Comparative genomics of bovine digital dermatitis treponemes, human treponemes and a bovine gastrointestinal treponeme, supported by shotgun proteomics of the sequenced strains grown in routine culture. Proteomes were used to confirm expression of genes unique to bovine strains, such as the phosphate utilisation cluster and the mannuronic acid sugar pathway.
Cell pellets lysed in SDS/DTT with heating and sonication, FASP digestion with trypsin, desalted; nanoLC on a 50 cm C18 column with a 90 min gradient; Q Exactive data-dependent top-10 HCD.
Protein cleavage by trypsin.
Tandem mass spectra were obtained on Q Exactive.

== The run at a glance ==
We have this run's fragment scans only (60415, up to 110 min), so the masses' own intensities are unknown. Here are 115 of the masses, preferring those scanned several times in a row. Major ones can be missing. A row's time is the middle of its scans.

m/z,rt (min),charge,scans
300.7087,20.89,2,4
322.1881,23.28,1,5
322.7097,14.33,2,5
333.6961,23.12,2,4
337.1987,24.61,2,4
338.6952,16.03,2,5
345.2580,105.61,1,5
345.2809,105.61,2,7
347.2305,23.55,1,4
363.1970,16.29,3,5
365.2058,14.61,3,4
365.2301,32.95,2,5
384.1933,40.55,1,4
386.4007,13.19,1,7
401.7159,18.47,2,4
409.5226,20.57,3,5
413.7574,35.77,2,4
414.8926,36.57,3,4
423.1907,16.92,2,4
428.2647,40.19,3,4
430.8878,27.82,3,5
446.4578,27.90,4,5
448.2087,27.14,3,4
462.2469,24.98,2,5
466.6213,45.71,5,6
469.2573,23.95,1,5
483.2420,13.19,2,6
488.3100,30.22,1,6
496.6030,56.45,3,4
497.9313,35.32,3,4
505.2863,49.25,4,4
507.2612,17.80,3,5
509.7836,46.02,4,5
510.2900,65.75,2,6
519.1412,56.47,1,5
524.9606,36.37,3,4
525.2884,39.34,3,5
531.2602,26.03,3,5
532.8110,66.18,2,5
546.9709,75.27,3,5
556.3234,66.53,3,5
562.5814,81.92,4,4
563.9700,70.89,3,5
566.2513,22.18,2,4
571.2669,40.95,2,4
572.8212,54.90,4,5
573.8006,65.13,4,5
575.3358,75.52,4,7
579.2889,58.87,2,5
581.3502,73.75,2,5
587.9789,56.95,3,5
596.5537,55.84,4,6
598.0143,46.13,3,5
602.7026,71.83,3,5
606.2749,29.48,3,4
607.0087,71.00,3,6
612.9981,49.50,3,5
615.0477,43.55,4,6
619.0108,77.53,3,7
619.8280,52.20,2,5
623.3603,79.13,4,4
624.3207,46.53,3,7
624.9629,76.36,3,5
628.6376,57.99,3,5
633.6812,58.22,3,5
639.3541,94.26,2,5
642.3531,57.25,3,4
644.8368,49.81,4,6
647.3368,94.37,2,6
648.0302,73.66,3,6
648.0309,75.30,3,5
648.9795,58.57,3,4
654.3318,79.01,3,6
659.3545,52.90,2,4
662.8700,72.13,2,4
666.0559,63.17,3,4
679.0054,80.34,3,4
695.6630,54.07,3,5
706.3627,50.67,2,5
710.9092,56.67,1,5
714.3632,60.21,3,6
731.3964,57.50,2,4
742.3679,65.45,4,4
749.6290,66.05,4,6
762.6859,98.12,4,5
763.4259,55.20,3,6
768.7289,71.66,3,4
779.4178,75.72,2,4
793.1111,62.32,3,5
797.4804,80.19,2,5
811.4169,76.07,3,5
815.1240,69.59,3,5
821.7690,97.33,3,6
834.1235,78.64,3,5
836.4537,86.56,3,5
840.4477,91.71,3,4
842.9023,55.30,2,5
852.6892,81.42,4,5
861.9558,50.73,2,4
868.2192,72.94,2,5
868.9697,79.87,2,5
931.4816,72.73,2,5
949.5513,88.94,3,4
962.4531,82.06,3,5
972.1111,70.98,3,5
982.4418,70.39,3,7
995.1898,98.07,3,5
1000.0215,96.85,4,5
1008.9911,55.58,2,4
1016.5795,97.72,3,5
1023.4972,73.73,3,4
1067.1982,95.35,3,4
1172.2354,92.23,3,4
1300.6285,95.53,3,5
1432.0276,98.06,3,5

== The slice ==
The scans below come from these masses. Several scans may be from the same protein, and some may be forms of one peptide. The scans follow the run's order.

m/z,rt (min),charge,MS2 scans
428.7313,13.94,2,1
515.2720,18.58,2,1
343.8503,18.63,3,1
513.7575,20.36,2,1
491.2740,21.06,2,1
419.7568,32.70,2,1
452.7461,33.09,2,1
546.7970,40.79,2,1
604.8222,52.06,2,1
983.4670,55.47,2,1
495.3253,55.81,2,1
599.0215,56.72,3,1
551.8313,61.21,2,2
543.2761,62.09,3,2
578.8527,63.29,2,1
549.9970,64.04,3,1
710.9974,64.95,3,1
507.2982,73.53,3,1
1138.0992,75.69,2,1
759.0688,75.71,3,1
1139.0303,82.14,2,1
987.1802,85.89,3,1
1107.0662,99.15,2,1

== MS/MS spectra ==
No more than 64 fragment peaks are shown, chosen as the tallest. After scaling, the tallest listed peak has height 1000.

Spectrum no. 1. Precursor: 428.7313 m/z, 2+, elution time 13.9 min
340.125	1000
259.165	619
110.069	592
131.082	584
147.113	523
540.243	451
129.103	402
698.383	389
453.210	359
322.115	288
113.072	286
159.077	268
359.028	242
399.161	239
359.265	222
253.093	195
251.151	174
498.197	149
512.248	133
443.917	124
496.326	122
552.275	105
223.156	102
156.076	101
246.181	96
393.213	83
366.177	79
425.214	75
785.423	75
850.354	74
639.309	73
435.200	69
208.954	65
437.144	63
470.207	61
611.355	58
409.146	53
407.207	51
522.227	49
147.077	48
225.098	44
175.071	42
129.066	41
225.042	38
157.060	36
What each peak is: 340.125 = internal SDH, 110.069 = immonium H, 131.082 = a2, 147.113 = y1, 129.103 = y1-18, 698.383 = y6, 453.210 = internal SDHI, 322.115 = internal SDH-18, 159.077 = b2, 359.265 = y3, 498.197 = b5, 496.326 = y4, 246.181 = y2, 393.213 = y7^2, 366.177 = internal DHI, 785.423 = y7, 611.355 = y5
Possible sequences:
- ASSDHIVK (confidence 70%)
- ASSDHLVK (confidence 25%)
Mass alone cannot separate the I and L versions.

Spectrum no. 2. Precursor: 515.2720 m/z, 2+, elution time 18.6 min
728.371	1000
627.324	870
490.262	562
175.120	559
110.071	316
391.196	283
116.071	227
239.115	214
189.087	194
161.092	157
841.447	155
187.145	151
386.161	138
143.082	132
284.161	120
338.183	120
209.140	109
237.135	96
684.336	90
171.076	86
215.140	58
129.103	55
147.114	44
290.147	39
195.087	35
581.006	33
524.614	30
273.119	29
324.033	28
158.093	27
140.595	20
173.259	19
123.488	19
What each peak is: 728.371 = y6, 627.324 = y5, 490.262 = y4, 175.120 = y1, 110.071 = immonium H, 391.196 = y3, 239.115 = internal TH, 189.087 = b2, 161.092 = a2, 841.447 = y7, 187.145 = internal TI-28, 284.161 = b3-18, 338.183 = internal THV, 209.140 = internal HV-28, 237.135 = internal HV, 171.076 = b2-18, 215.140 = internal TI, 290.147 = y2, 273.119 = y2-17, 158.093 = y1-17
Possible sequences:
- STITHVTDR (confidence 99%)

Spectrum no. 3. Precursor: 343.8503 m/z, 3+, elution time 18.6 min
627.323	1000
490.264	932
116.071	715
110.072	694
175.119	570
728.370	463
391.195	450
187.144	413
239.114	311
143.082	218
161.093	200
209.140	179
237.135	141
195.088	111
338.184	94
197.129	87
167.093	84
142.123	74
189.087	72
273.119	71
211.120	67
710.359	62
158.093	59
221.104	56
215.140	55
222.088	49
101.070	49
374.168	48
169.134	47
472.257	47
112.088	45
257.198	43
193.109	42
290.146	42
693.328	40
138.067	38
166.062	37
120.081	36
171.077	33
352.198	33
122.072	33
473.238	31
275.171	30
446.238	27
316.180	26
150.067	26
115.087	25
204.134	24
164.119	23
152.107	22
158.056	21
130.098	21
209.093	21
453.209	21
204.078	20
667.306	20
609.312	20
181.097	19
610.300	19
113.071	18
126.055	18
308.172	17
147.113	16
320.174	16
Same neutral mass as scan 2, in a different charge state and at about the same time. The peaks in common include scan 2's b2, y1, y2, y3, y4, y5 and y6.
What each peak is: 627.323 = y5, 490.264 = y4, 110.072 = immonium H, 175.119 = y1, 728.370 = y6, 391.195 = y3, 187.144 = internal TI-28, 239.114 = internal TH, 161.093 = a2, 209.140 = internal HV-28, 237.135 = internal HV, 338.184 = internal THV, 197.129 = internal TI-18, 189.087 = b2, 273.119 = y2-17, 211.120 = internal TH-28, 710.359 = y6-18, 158.093 = y1-17, 221.104 = internal TH-18, 215.140 = internal TI, 374.168 = y3-17, 472.257 = y4-18, 112.088 = immonium R-17, 290.146 = y2, 171.077 = b2-18, 352.198 = internal ITH, 473.238 = y4-17, 453.209 = internal HVTD, 609.312 = y5-18, 610.300 = y5-17, 320.174 = b6^2
Possible sequences:
- STITHVTDR (confidence 99%)

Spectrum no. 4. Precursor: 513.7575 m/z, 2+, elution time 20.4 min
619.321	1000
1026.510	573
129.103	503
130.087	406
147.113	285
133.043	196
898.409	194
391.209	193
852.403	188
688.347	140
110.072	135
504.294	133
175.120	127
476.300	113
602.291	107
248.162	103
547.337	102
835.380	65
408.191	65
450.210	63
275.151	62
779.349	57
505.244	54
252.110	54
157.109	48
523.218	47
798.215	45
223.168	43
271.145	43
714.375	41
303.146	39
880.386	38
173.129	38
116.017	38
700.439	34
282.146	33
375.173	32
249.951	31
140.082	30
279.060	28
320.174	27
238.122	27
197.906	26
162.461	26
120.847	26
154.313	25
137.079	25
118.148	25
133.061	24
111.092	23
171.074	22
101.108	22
What each peak is: 619.321 = b5, 1026.510 = precursor, 129.103 = y1-18, 130.087 = y1-17, 147.113 = y1, 133.043 = immonium C(cam), 391.209 = b3, 852.403 = y7-18, 504.294 = b4, 476.300 = a4, 602.291 = b5-17, 248.162 = y2, 408.191 = y3, 779.349 = b6, 505.244 = precursor-17^2, 523.218 = y4, 303.146 = b2-17, 320.174 = b2, 101.108 = immonium K
Possible sequences:
- RYAIDC[+57.0215]TK (confidence 99%)

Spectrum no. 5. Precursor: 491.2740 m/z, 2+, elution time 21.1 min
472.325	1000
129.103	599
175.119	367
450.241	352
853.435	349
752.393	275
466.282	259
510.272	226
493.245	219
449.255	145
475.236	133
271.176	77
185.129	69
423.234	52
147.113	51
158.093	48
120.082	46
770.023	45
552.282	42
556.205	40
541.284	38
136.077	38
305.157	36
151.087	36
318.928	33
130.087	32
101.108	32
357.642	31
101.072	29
What each peak is: 175.119 = y1, 853.435 = y7, 752.393 = y6, 423.234 = y3, 158.093 = y1-17, 120.082 = immonium F, 552.282 = y4, 305.157 = y2-17, 101.108 = a1
Possible sequences:
- KTTVETFR (confidence 99%)

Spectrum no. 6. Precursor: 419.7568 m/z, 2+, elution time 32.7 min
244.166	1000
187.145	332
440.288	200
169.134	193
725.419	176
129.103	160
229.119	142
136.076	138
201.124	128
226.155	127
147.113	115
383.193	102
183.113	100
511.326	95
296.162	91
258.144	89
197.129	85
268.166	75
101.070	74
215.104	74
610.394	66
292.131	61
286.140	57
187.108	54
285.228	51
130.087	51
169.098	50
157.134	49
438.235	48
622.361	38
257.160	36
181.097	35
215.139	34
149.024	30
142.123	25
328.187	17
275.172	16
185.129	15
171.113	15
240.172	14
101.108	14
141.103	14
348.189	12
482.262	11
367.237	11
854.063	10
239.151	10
What each peak is: 244.166 = y2, 440.288 = y4, 169.134 = internal PV-28, 725.419 = y7, 129.103 = y1-18, 229.119 = b2, 201.124 = a2, 226.155 = y2-18, 147.113 = y1, 383.193 = internal DVAP, 511.326 = y5, 197.129 = internal PV, 268.166 = internal VAP, 215.104 = internal DV, 610.394 = y6, 286.140 = internal DVA, 187.108 = internal DV-28, 130.087 = y1-17, 169.098 = internal AP, 328.187 = b3, 171.113 = internal VA, 101.108 = immonium K, 141.103 = internal AP-28, 367.237 = internal VAPV
Possible sequences:
- IDVAPVPK (confidence 99%)

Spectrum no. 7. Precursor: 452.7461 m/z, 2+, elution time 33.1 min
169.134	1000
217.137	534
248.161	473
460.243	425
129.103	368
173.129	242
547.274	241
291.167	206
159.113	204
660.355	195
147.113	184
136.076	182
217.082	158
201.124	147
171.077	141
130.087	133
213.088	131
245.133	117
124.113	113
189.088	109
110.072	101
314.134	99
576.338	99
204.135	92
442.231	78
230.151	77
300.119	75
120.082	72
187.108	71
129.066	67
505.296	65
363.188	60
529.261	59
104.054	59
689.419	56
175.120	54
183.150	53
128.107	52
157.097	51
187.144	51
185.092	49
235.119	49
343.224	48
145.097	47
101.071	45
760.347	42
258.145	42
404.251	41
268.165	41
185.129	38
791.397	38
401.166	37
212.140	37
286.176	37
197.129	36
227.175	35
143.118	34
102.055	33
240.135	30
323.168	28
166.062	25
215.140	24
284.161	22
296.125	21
What each peak is: 217.137 = a2, 248.161 = y2, 460.243 = y4, 129.103 = y1-18, 547.274 = y5, 660.355 = y6, 147.113 = y1, 130.087 = y1-17, 245.133 = b2, 314.134 = internal PDT, 442.231 = y4-18, 230.151 = y2-18, 300.119 = internal SPD, 363.188 = y3, 529.261 = y5-18, 104.054 = immonium M, 791.397 = y7, 401.166 = internal SPDT, 296.125 = internal PDT-18
Possible sequences:
- LMISPDTK (confidence 99%)
Further peaks fit a co-eluting peptide: TDLATLSGK (2+), giving 204.135 = y2, 217.082 = b2, 291.167 = y3, 404.251 = y4, 505.296 = y5, 576.338 = y6, 689.419 = y7

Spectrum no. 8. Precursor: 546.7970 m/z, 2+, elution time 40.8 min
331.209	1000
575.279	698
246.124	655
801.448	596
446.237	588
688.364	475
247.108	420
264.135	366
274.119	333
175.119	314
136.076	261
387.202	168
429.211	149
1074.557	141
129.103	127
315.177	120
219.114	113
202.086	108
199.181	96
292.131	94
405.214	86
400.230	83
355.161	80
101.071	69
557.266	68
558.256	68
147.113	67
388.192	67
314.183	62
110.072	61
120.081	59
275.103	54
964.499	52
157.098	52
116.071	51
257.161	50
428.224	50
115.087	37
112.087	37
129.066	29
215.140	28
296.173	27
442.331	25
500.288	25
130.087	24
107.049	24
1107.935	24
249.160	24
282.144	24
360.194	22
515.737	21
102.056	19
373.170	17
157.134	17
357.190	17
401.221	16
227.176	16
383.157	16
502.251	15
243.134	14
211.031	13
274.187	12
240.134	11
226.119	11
What each peak is: 331.209 = y3, 264.135 = a2, 274.119 = b2-18, 175.119 = y1, 136.076 = immonium Y, 387.202 = b3-18, 292.131 = b2, 405.214 = b3, 101.071 = a1, 557.266 = y5-17, 388.192 = b3-17, 314.183 = y3-17, 275.103 = b2-17, 257.161 = y2-17, 428.224 = y4-17, 112.087 = immonium R-17, 500.288 = b4-18, 102.056 = immonium E, 274.187 = y2
Possible sequences:
- QYLIENGVR as its M+1 isotope (confidence 30%)
- something else (confidence 70%)

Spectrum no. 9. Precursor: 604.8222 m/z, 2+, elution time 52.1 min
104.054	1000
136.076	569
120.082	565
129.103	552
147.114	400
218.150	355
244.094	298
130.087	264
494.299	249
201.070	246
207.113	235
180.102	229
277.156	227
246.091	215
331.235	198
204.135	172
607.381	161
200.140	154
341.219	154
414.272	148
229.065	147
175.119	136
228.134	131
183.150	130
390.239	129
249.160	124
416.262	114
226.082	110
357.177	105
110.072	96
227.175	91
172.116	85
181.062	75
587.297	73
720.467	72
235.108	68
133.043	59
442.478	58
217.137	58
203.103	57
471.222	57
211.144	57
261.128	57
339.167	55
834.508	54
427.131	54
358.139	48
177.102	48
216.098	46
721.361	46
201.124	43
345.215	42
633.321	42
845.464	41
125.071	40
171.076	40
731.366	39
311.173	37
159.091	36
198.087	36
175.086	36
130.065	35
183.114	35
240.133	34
What each peak is: 104.054 = immonium M, 136.076 = immonium Y, 129.103 = y1-18, 147.114 = y1, 218.150 = y2, 130.087 = y1-17, 494.299 = y4, 246.091 = b2, 331.235 = y3, 607.381 = y5, 200.140 = y2-18, 341.219 = internal NLL, 229.065 = b2-17, 390.239 = internal LLY, 357.177 = internal ENL, 720.467 = y6, 471.222 = internal NENL, 339.167 = internal ENL-18, 834.508 = y7, 358.139 = internal NEN, 201.124 = y2-17
Possible sequences:
- MNENLLYLAK (confidence 99%)

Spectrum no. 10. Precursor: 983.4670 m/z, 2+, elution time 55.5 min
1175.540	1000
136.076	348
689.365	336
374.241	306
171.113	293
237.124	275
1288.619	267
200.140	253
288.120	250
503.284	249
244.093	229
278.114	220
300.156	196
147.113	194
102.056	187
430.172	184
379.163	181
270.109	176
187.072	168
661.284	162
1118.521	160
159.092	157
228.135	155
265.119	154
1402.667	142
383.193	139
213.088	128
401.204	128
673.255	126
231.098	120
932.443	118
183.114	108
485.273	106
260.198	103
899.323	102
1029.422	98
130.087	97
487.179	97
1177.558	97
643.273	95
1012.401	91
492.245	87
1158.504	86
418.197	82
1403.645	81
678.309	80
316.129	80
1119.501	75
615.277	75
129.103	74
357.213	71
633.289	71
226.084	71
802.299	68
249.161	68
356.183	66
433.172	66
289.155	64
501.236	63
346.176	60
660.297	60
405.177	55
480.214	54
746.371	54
What each peak is: 1175.540 = y10, 136.076 = immonium Y, 689.365 = y5, 374.241 = y3, 171.113 = b2, 237.124 = internal TY-28, 1288.619 = y11, 200.140 = internal NI-28, 288.120 = internal GET, 503.284 = y4, 244.093 = internal EN, 278.114 = internal YN, 300.156 = b3, 147.113 = y1, 102.056 = immonium E, 430.172 = internal NEW, 379.163 = internal TYN, 270.109 = internal GET-18, 187.072 = internal GE, 661.284 = b6-17, 1118.521 = y9, 159.092 = immonium W, 228.135 = internal NI, 265.119 = internal TY, 1402.667 = y12, 383.193 = b4-18, 213.088 = internal ET-18, 401.204 = b4, 231.098 = internal ET, 932.443 = y7, 485.273 = y4-18, 260.198 = y2, 130.087 = y1-17, 492.245 = internal TYNI, 1158.504 = y10-17, 678.309 = b6, 316.129 = internal EW, 129.103 = y1-18, 357.213 = y3-17, 226.084 = internal EN-18, 660.297 = b6-18
Possible sequences:
- LGETYNIGGENEWENIK (confidence 99%)

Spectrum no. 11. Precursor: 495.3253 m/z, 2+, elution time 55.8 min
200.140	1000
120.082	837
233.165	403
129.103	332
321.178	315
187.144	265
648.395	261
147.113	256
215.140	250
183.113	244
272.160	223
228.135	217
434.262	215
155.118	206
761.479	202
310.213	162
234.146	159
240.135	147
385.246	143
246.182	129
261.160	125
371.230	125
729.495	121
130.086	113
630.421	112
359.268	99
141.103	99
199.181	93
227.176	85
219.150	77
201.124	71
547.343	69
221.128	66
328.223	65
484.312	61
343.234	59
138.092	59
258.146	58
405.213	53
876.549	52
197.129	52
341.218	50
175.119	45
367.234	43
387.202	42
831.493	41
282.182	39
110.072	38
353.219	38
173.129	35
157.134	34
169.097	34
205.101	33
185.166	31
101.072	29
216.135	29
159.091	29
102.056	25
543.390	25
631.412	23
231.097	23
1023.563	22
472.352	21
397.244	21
What each peak is: 120.082 = immonium F, 233.165 = a2, 129.103 = y1-18, 147.113 = y1, 272.160 = internal SAI, 240.135 = internal VSA-18, 385.246 = internal SAIL, 246.182 = y2, 261.160 = b2, 371.230 = internal VSAI, 729.495 = y7, 130.086 = y1-17, 630.421 = y6, 359.268 = y3, 258.146 = internal VSA, 405.213 = internal FVSA, 876.549 = y8, 543.390 = y5, 472.352 = y4
Possible sequences:
- IFVSAILVK (confidence 99%)
Further peaks fit a co-eluting peptide: NLITILSSK (2+), giving 228.135 = b2, 234.146 = y2, 321.178 = y3, 341.218 = b3, 434.262 = y4, 547.343 = y5, 648.395 = y6, 761.479 = y7

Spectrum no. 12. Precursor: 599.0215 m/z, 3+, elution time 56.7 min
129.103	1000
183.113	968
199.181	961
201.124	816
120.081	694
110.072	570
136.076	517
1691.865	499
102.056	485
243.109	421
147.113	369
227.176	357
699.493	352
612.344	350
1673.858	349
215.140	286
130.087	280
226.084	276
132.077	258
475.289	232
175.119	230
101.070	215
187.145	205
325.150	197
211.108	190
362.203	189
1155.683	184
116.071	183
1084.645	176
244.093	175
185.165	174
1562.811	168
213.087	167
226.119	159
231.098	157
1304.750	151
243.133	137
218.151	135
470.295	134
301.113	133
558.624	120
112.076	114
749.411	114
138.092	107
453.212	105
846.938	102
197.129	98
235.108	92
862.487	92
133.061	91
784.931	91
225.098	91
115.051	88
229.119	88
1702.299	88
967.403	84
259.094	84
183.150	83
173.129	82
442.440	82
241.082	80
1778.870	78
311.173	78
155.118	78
What each peak is: none
Possible sequences: none found
A peptide near this m/z would explain some peaks: EVNQLIEEETNKVLHHLNTK (4+), giving 147.113 = y1, 229.119 = b2, 362.203 = y3, 475.289 = y4, 612.344 = y5, 862.487 = y7, 1304.750 = y11, 1691.865 = y14

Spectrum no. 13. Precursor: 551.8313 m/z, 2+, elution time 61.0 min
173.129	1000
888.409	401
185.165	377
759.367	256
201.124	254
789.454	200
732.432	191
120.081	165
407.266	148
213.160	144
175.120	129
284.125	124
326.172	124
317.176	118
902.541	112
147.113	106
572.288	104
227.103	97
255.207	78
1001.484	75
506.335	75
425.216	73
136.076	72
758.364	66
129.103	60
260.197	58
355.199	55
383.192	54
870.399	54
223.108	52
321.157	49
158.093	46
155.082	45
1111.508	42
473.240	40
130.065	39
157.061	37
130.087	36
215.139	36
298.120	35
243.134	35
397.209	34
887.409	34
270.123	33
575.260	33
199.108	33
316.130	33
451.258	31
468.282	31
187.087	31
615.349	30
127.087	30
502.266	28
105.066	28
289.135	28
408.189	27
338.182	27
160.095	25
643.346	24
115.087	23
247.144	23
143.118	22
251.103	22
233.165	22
What each peak is: 173.129 = a2, 201.124 = b2, 789.454 = y7, 732.432 = y6, 120.081 = immonium F, 407.266 = y3, 284.125 = internal GPE, 326.172 = internal PEV, 902.541 = y8, 147.113 = y1, 227.103 = internal PE, 506.335 = y4, 129.103 = y1-18, 260.197 = y2, 383.192 = internal GPEV, 155.082 = internal GP, 473.240 = internal PEVF, 130.087 = y1-17, 397.209 = internal LGPE, 199.108 = internal PE-28, 468.282 = b5, 127.087 = internal GP-28, 247.144 = internal VF
Possible sequences:
- SILGPEVFLK (confidence 99%)
Further peaks fit a co-eluting peptide: VLEWFSYR (2+), giving 175.120 = y1, 213.160 = b2, 338.182 = y2, 425.216 = y3, 572.288 = y4, 758.364 = y5, 887.409 = y6

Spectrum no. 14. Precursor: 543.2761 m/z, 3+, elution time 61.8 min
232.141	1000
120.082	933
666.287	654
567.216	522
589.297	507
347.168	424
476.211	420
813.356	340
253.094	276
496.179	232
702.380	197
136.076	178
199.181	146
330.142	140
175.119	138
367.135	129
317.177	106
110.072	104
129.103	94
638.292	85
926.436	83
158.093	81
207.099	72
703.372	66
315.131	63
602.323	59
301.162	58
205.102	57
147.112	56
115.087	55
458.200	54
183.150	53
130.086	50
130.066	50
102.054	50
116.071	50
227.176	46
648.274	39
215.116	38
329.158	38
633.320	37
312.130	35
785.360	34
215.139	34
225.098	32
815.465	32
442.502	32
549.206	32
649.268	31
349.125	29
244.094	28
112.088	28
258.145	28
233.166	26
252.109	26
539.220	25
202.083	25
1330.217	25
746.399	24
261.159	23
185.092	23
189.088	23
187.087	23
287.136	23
What each peak is: 232.141 = y2, 120.082 = immonium F, 666.287 = b6, 567.216 = b5, 589.297 = y5, 347.168 = y3, 476.211 = y4, 813.356 = b7, 253.094 = b2, 496.179 = b4, 702.380 = y6, 199.181 = internal LI-28, 330.142 = y3-17, 175.119 = y1, 367.135 = b3, 110.072 = immonium H, 638.292 = a6, 926.436 = b8, 158.093 = y1-17, 315.131 = internal NEA, 458.200 = y4-18, 102.054 = immonium E, 227.176 = internal LI, 648.274 = b6-18, 215.116 = y2-17, 329.158 = y3-18, 785.360 = a7, 225.098 = a2, 815.465 = y7, 549.206 = b5-18, 349.125 = b3-18, 244.094 = internal NE, 112.088 = immonium R-17, 233.166 = internal FL-28, 252.109 = internal HN, 539.220 = a5, 261.159 = internal FL
Possible sequences:
- DHNEAVFLILEN[+0.9840]GR (confidence 99%)

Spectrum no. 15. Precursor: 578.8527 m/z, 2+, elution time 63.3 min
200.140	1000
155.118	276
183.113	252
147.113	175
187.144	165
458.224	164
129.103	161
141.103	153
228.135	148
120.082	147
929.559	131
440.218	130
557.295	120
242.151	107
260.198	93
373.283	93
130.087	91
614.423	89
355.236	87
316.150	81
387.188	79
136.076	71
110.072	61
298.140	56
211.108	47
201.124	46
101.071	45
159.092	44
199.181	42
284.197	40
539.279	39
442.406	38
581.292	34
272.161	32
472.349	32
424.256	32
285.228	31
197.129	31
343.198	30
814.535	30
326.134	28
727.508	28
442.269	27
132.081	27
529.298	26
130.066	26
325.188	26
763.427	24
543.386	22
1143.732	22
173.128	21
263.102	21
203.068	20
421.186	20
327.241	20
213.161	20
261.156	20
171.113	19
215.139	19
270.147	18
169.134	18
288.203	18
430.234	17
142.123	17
What each peak is: 200.140 = a2, 147.113 = y1, 129.103 = y1-18, 228.135 = b2, 929.559 = y9, 242.151 = internal AAV, 260.198 = y2, 373.283 = y3, 130.087 = y1-17, 614.423 = y6, 355.236 = internal IAAV, 316.150 = internal IDS, 387.188 = internal DSIA, 298.140 = internal IDS-18, 211.108 = b2-17, 284.197 = internal AVL, 272.161 = internal SIA, 472.349 = y4, 343.198 = internal SIAA, 814.535 = y8, 326.134 = b3-17, 727.508 = y7, 543.386 = y5
Possible sequences:
- NIDSIAAVLIK (confidence 99%)

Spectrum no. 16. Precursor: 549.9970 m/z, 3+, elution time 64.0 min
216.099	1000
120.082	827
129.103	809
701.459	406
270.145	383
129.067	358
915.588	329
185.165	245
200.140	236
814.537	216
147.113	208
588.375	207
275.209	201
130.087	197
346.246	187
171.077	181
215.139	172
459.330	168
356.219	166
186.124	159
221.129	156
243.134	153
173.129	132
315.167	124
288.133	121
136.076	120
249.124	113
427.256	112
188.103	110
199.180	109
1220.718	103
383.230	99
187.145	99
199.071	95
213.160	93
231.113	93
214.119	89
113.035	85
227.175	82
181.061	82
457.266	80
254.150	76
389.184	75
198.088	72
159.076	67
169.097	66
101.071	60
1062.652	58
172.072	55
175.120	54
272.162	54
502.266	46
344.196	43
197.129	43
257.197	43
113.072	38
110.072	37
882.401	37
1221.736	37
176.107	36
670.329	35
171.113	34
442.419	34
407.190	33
What each peak is: 216.099 = b2, 120.082 = immonium F, 129.103 = y1-18, 701.459 = y6, 915.588 = y8, 185.165 = internal VL-28, 200.140 = internal AK, 814.537 = y7, 147.113 = y1, 588.375 = y5, 275.209 = y2, 130.087 = y1-17, 346.246 = y3, 215.139 = internal TL, 459.330 = y4, 356.219 = internal LLE, 186.124 = internal NV-28, 221.129 = internal TF-28, 243.134 = internal LE, 315.167 = b3, 249.124 = internal TF, 427.256 = internal LEIA, 188.103 = a2, 199.180 = internal LL-28, 1220.718 = y11, 187.145 = internal TL-28, 199.071 = b2-17, 213.160 = internal VL, 231.113 = internal TF-18, 214.119 = internal NV, 227.175 = internal LL, 457.266 = internal TLLE, 254.150 = internal LGT-18, 198.088 = b2-18, 159.076 = internal GT, 1062.652 = y9, 272.162 = internal LGT, 197.129 = internal TL-18, 257.197 = y2-18, 171.113 = internal LG
Possible sequences:
- TNVLGTFTLLEIAKK (confidence 99%)

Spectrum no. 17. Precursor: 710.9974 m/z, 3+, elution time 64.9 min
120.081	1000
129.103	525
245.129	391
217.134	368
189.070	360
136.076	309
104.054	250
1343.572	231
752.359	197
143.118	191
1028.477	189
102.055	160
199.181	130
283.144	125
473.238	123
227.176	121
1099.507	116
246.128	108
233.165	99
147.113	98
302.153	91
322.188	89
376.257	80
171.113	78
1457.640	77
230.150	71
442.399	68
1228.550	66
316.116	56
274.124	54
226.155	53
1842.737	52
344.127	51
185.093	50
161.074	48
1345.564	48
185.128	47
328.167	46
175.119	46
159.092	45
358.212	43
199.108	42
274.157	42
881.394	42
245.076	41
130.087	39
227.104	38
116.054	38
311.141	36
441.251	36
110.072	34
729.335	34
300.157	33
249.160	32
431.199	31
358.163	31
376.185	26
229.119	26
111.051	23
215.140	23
What each peak is: 120.081 = immonium F, 129.103 = y1-18, 245.129 = internal PF, 217.134 = internal PF-28, 189.070 = b2, 104.054 = immonium M, 1343.572 = y11, 752.359 = y6, 143.118 = internal GI-28, 1028.477 = y8, 102.055 = immonium E, 473.238 = internal PFLD, 1099.507 = y9, 147.113 = y1, 302.153 = b3, 376.257 = y3, 171.113 = internal GI, 230.150 = internal TK, 1228.550 = y10, 316.116 = internal DEA, 161.074 = a2, 358.212 = internal PFL, 199.108 = internal EP-28, 274.157 = a3, 881.394 = y7, 245.076 = internal DE, 130.087 = y1-17, 227.104 = internal EP, 300.157 = internal GIE, 431.199 = b4, 358.163 = internal LDE, 376.185 = internal FLD, 229.119 = internal LD
Possible sequences:
- MGIEPFLDEAFESC[+57.0215]ETKK (confidence 99%)

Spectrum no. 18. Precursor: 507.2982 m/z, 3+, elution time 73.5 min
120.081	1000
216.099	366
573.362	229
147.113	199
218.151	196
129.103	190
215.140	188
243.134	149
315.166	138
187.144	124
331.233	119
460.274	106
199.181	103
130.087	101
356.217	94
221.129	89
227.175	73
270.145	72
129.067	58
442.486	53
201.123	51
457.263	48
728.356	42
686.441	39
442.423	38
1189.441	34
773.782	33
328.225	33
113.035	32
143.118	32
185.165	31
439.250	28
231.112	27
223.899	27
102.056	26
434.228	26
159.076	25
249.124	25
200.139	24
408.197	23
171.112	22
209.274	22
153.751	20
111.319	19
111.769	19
Relative to scan 16, the neutral mass is about 128.10 Da lighter. Shared peaks include scan 16's b2, b3 and y1. Shifted by that mass: scan 16's y3 to 218.151 (y2 here), y4 to 331.233 (y3 here), y5 to 460.274 (y4 here), y6 to 573.362 (y5 here), y7 to 686.441 (y6 here).
What each peak is: 120.081 = immonium F, 216.099 = b2, 573.362 = y5, 147.113 = y1, 218.151 = y2, 129.103 = y1-18, 215.140 = internal TL, 243.134 = internal LE, 315.166 = b3, 187.144 = internal TL-28, 331.233 = y3, 460.274 = y4, 199.181 = internal LL-28, 130.087 = y1-17, 356.217 = internal LLE, 221.129 = internal TF-28, 227.175 = internal LL, 201.123 = y2-17, 457.263 = internal TLLE, 686.441 = y6, 328.225 = internal TLL, 143.118 = internal LG-28, 231.112 = internal TF-18, 102.056 = immonium E, 159.076 = internal GT, 249.124 = internal TF, 200.139 = y2-18, 171.112 = internal LG
Possible sequences:
- TNVLGTFTLLEIAK (confidence 99%)

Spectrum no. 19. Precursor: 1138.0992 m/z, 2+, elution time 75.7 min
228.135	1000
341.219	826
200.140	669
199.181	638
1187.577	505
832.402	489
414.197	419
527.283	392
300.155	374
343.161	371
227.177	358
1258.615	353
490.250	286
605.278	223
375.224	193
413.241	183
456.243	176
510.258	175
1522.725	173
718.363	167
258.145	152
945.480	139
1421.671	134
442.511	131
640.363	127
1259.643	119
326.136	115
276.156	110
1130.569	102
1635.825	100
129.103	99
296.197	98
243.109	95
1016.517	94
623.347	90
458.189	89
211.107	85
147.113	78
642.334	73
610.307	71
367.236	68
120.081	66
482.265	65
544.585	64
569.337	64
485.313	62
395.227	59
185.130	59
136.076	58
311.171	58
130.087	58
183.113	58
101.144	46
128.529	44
What each peak is: 228.135 = internal IN, 341.219 = b3, 200.140 = internal IN-28, 199.181 = a2, 1187.577 = y11, 832.402 = y7, 414.197 = internal NLDA, 300.155 = internal LDA, 343.161 = internal NLD, 227.177 = b2, 1258.615 = y12, 490.250 = y4, 605.278 = y5, 375.224 = y3, 413.241 = internal LDAL, 456.243 = internal INLD, 1522.725 = y14, 718.363 = y6, 258.145 = y2-18, 945.480 = y8, 1421.671 = y13, 640.363 = b6, 1259.643 = b12, 276.156 = y2, 1130.569 = y10, 1635.825 = y15, 129.103 = y1-18, 243.109 = internal AGN, 1016.517 = y9, 623.347 = b6-17, 458.189 = internal NLDD, 147.113 = y1, 569.337 = b5, 185.130 = internal AL, 136.076 = immonium Y, 130.087 = y1-17
Possible sequences:
- IINLDALTYAGNALNLDDVEK (confidence 99%)

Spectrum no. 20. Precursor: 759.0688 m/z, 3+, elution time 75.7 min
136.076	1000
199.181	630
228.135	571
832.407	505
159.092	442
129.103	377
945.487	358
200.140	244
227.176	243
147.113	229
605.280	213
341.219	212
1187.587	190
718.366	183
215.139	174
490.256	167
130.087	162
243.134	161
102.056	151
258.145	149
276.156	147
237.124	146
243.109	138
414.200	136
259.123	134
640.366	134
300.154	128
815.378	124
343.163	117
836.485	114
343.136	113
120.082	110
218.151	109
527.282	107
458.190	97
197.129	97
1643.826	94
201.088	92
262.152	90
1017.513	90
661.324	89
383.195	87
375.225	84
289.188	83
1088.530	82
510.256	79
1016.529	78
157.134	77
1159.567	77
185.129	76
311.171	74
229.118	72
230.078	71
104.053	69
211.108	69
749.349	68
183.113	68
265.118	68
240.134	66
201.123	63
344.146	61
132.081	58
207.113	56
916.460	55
The same neutral mass as scan 19, at another charge and at about the same time. Shared peaks include that scan's y3, y4, y5, y6, y7, y8, y9 and y11.
What each peak is: 136.076 = immonium Y, 199.181 = a2, 228.135 = internal IN, 832.407 = y7, 129.103 = y1-18, 945.487 = y8, 200.140 = internal IN-28, 227.176 = b2, 147.113 = y1, 605.280 = y5, 341.219 = b3, 1187.587 = y11, 718.366 = y6, 215.139 = internal LT, 490.256 = y4, 130.087 = y1-17, 102.056 = immonium E, 258.145 = y2-18, 276.156 = y2, 237.124 = internal TY-28, 243.109 = internal AGN, 414.200 = internal NLDA, 640.366 = b6, 300.154 = internal LDA, 815.378 = y7-17, 343.163 = internal NLD, 836.485 = b8-18, 458.190 = internal NLDD, 197.129 = internal LT-18, 375.225 = y3, 1016.529 = y9, 157.134 = internal AL-28, 185.129 = internal AL, 229.118 = internal LD, 265.118 = internal TY, 201.123 = internal LD-28, 344.146 = internal LDD
Possible sequences:
- IINLDALTYAGNALNLDDVEK (confidence 99%)

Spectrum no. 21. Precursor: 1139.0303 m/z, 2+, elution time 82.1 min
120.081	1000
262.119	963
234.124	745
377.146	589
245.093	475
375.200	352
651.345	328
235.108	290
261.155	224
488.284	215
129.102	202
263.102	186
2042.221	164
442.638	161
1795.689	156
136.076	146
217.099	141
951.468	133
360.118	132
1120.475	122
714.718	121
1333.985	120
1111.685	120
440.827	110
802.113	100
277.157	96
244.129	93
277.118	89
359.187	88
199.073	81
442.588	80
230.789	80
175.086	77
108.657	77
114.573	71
What each peak is: 120.081 = immonium F, 262.119 = b2, 234.124 = a2, 377.146 = b3, 245.093 = b2-17, 375.200 = y3, 651.345 = y5, 235.108 = internal FD-28, 261.155 = y2, 488.284 = y4, 129.102 = y1-18, 263.102 = internal FD, 136.076 = immonium Y, 951.468 = y7, 360.118 = b3-17, 277.157 = internal YL, 244.129 = y2-17, 277.118 = internal FE
Possible sequences:
- NFDFESGLTDTVNWYLNNK (confidence 90%)

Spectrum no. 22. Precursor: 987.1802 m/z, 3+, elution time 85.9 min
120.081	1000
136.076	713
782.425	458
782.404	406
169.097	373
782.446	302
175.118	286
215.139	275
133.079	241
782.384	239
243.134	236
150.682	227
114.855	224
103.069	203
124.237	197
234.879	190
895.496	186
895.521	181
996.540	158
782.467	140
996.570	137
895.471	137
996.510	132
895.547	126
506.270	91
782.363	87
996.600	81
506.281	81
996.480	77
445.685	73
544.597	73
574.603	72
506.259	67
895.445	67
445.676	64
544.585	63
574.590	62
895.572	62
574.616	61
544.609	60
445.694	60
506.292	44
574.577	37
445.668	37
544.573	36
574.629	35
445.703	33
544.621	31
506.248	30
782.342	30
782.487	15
What each peak is: 120.081 = immonium F, 136.076 = immonium Y, 782.425 = y6, 169.097 = internal PA, 175.118 = y1, 215.139 = a2, 243.134 = b2, 895.496 = y7, 996.540 = y8, 506.270 = y4
Possible sequences:
- IEFSNPAEQTIVFTGDTLTIYLPAYR (confidence 60%)
- something else (confidence 40%)

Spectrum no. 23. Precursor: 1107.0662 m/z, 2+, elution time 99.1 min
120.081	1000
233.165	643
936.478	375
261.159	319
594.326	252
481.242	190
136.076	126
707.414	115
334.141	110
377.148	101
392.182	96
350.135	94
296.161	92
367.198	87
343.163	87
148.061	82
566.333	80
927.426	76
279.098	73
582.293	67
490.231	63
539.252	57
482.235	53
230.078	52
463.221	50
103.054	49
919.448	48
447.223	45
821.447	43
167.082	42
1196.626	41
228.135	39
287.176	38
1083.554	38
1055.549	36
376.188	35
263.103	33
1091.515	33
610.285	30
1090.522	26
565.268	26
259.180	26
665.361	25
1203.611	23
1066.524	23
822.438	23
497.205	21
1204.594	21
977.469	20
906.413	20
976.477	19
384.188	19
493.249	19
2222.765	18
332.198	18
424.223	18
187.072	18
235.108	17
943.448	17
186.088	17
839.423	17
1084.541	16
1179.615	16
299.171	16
What each peak is: 120.081 = immonium F, 233.165 = a2, 261.159 = b2, 594.326 = internal PPTANI, 481.242 = internal PPTAN, 136.076 = immonium Y, 377.148 = internal NDF, 392.182 = internal LYD, 350.135 = internal YDA, 296.161 = internal PPT, 367.198 = internal APPT, 343.163 = internal LND, 148.061 = y1, 279.098 = internal YD, 582.293 = a5, 490.231 = internal LNDF, 539.252 = b4, 230.078 = internal ND, 463.221 = internal LYDA, 228.135 = internal NI, 376.188 = internal DFL, 263.103 = internal DF, 610.285 = b5, 1090.522 = b10, 1203.611 = b11, 976.477 = b9, 384.188 = internal PTAN, 424.223 = b3, 187.072 = internal DA, 235.108 = internal DF-28, 186.088 = internal AN, 299.171 = internal ANI
Possible sequences:
- FLYDAPPTANILNDFLFLE (confidence 90%)

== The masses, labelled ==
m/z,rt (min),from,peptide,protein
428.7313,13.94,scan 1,ASSDHIVK (I or L uncertain),rfbB
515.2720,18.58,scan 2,STITHVTDR,rfbB
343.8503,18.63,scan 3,STITHVTDR,rfbB
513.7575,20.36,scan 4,RYAIDC[+57.0215]TK,rfbB
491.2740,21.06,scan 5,KTTVETFR,Outer membrane lipoprotein carrier protein LolA (A0AAE6IW51)
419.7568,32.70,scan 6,IDVAPVPK,rsxA
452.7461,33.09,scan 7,LMISPDTK,Outer membrane lipoprotein carrier protein LolA (A0AAE6IW51)
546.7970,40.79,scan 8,QYLIENGVR as its M+1 isotope (only a guess),"OmpA family protein (A0A0B7GVL3), if the peptide is right"
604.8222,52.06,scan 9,MNENLLYLAK,thiI
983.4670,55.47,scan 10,LGETYNIGGENEWENIK,rfbB
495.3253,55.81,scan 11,IFVSAILVK,rsxA
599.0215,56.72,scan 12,not assigned,-
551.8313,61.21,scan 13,SILGPEVFLK,rfbB
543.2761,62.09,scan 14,DHNEAVFLILEN[+0.9840]GR,rfbB
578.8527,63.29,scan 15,NIDSIAAVLIK,thiI
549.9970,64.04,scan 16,TNVLGTFTLLEIAKK,rfbB
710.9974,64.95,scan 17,MGIEPFLDEAFESC[+57.0215]ETKK,thiI
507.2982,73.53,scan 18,TNVLGTFTLLEIAK,rfbB
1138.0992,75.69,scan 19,IINLDALTYAGNALNLDDVEK,rfbB
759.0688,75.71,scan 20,IINLDALTYAGNALNLDDVEK,rfbB
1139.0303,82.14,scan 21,NFDFESGLTDTVNWYLNNK,rfbB
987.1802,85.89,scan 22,IEFSNPAEQTIVFTGDTLTIYLPAYR (uncertain),"Outer membrane lipoprotein carrier protein LolA (A0AAE6IW51), if the peptide is right"
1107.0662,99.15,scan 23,FLYDAPPTANILNDFLFLE,Outer membrane lipoprotein carrier protein LolA (A0AAE6IW51)

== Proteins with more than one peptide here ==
- Scans 1, 2, 3, 4, 10, 13, 14, 16, 18, 19, 20 and 21: 10 peptides of dTDP-glucose 4,6-dehydratase (rfbB, A0AAE6IU74, Treponema phagedenis). These scans cover residues 35-55, 99-123, 173-180, 239-269, 291-299, 305-312 and 322-340 of its 362 residues.
- Scans 5, 7 and 23: 3 peptides of Outer membrane lipoprotein carrier protein LolA (FUT82_16230, A0AAE6IW51, Treponema phagedenis). These scans cover residues 161-168, 172-179 and 212-230 of its 230 residues. Scan 22 may belong here too.
- Scans 6 and 11: 2 peptides of Ion-translocating oxidoreductase complex subunit A (rsxA, A0A0B7GW40, Treponema phagedenis). These scans cover residues 12-20 and 163-170 of its 196 residues.
- Scans 9, 15 and 17: 3 peptides of Probable tRNA sulfurtransferase (thiI, A0A0B7H0W8, Treponema phagedenis). These scans cover residues 1-10, 84-94 and 369-386 of its 394 residues.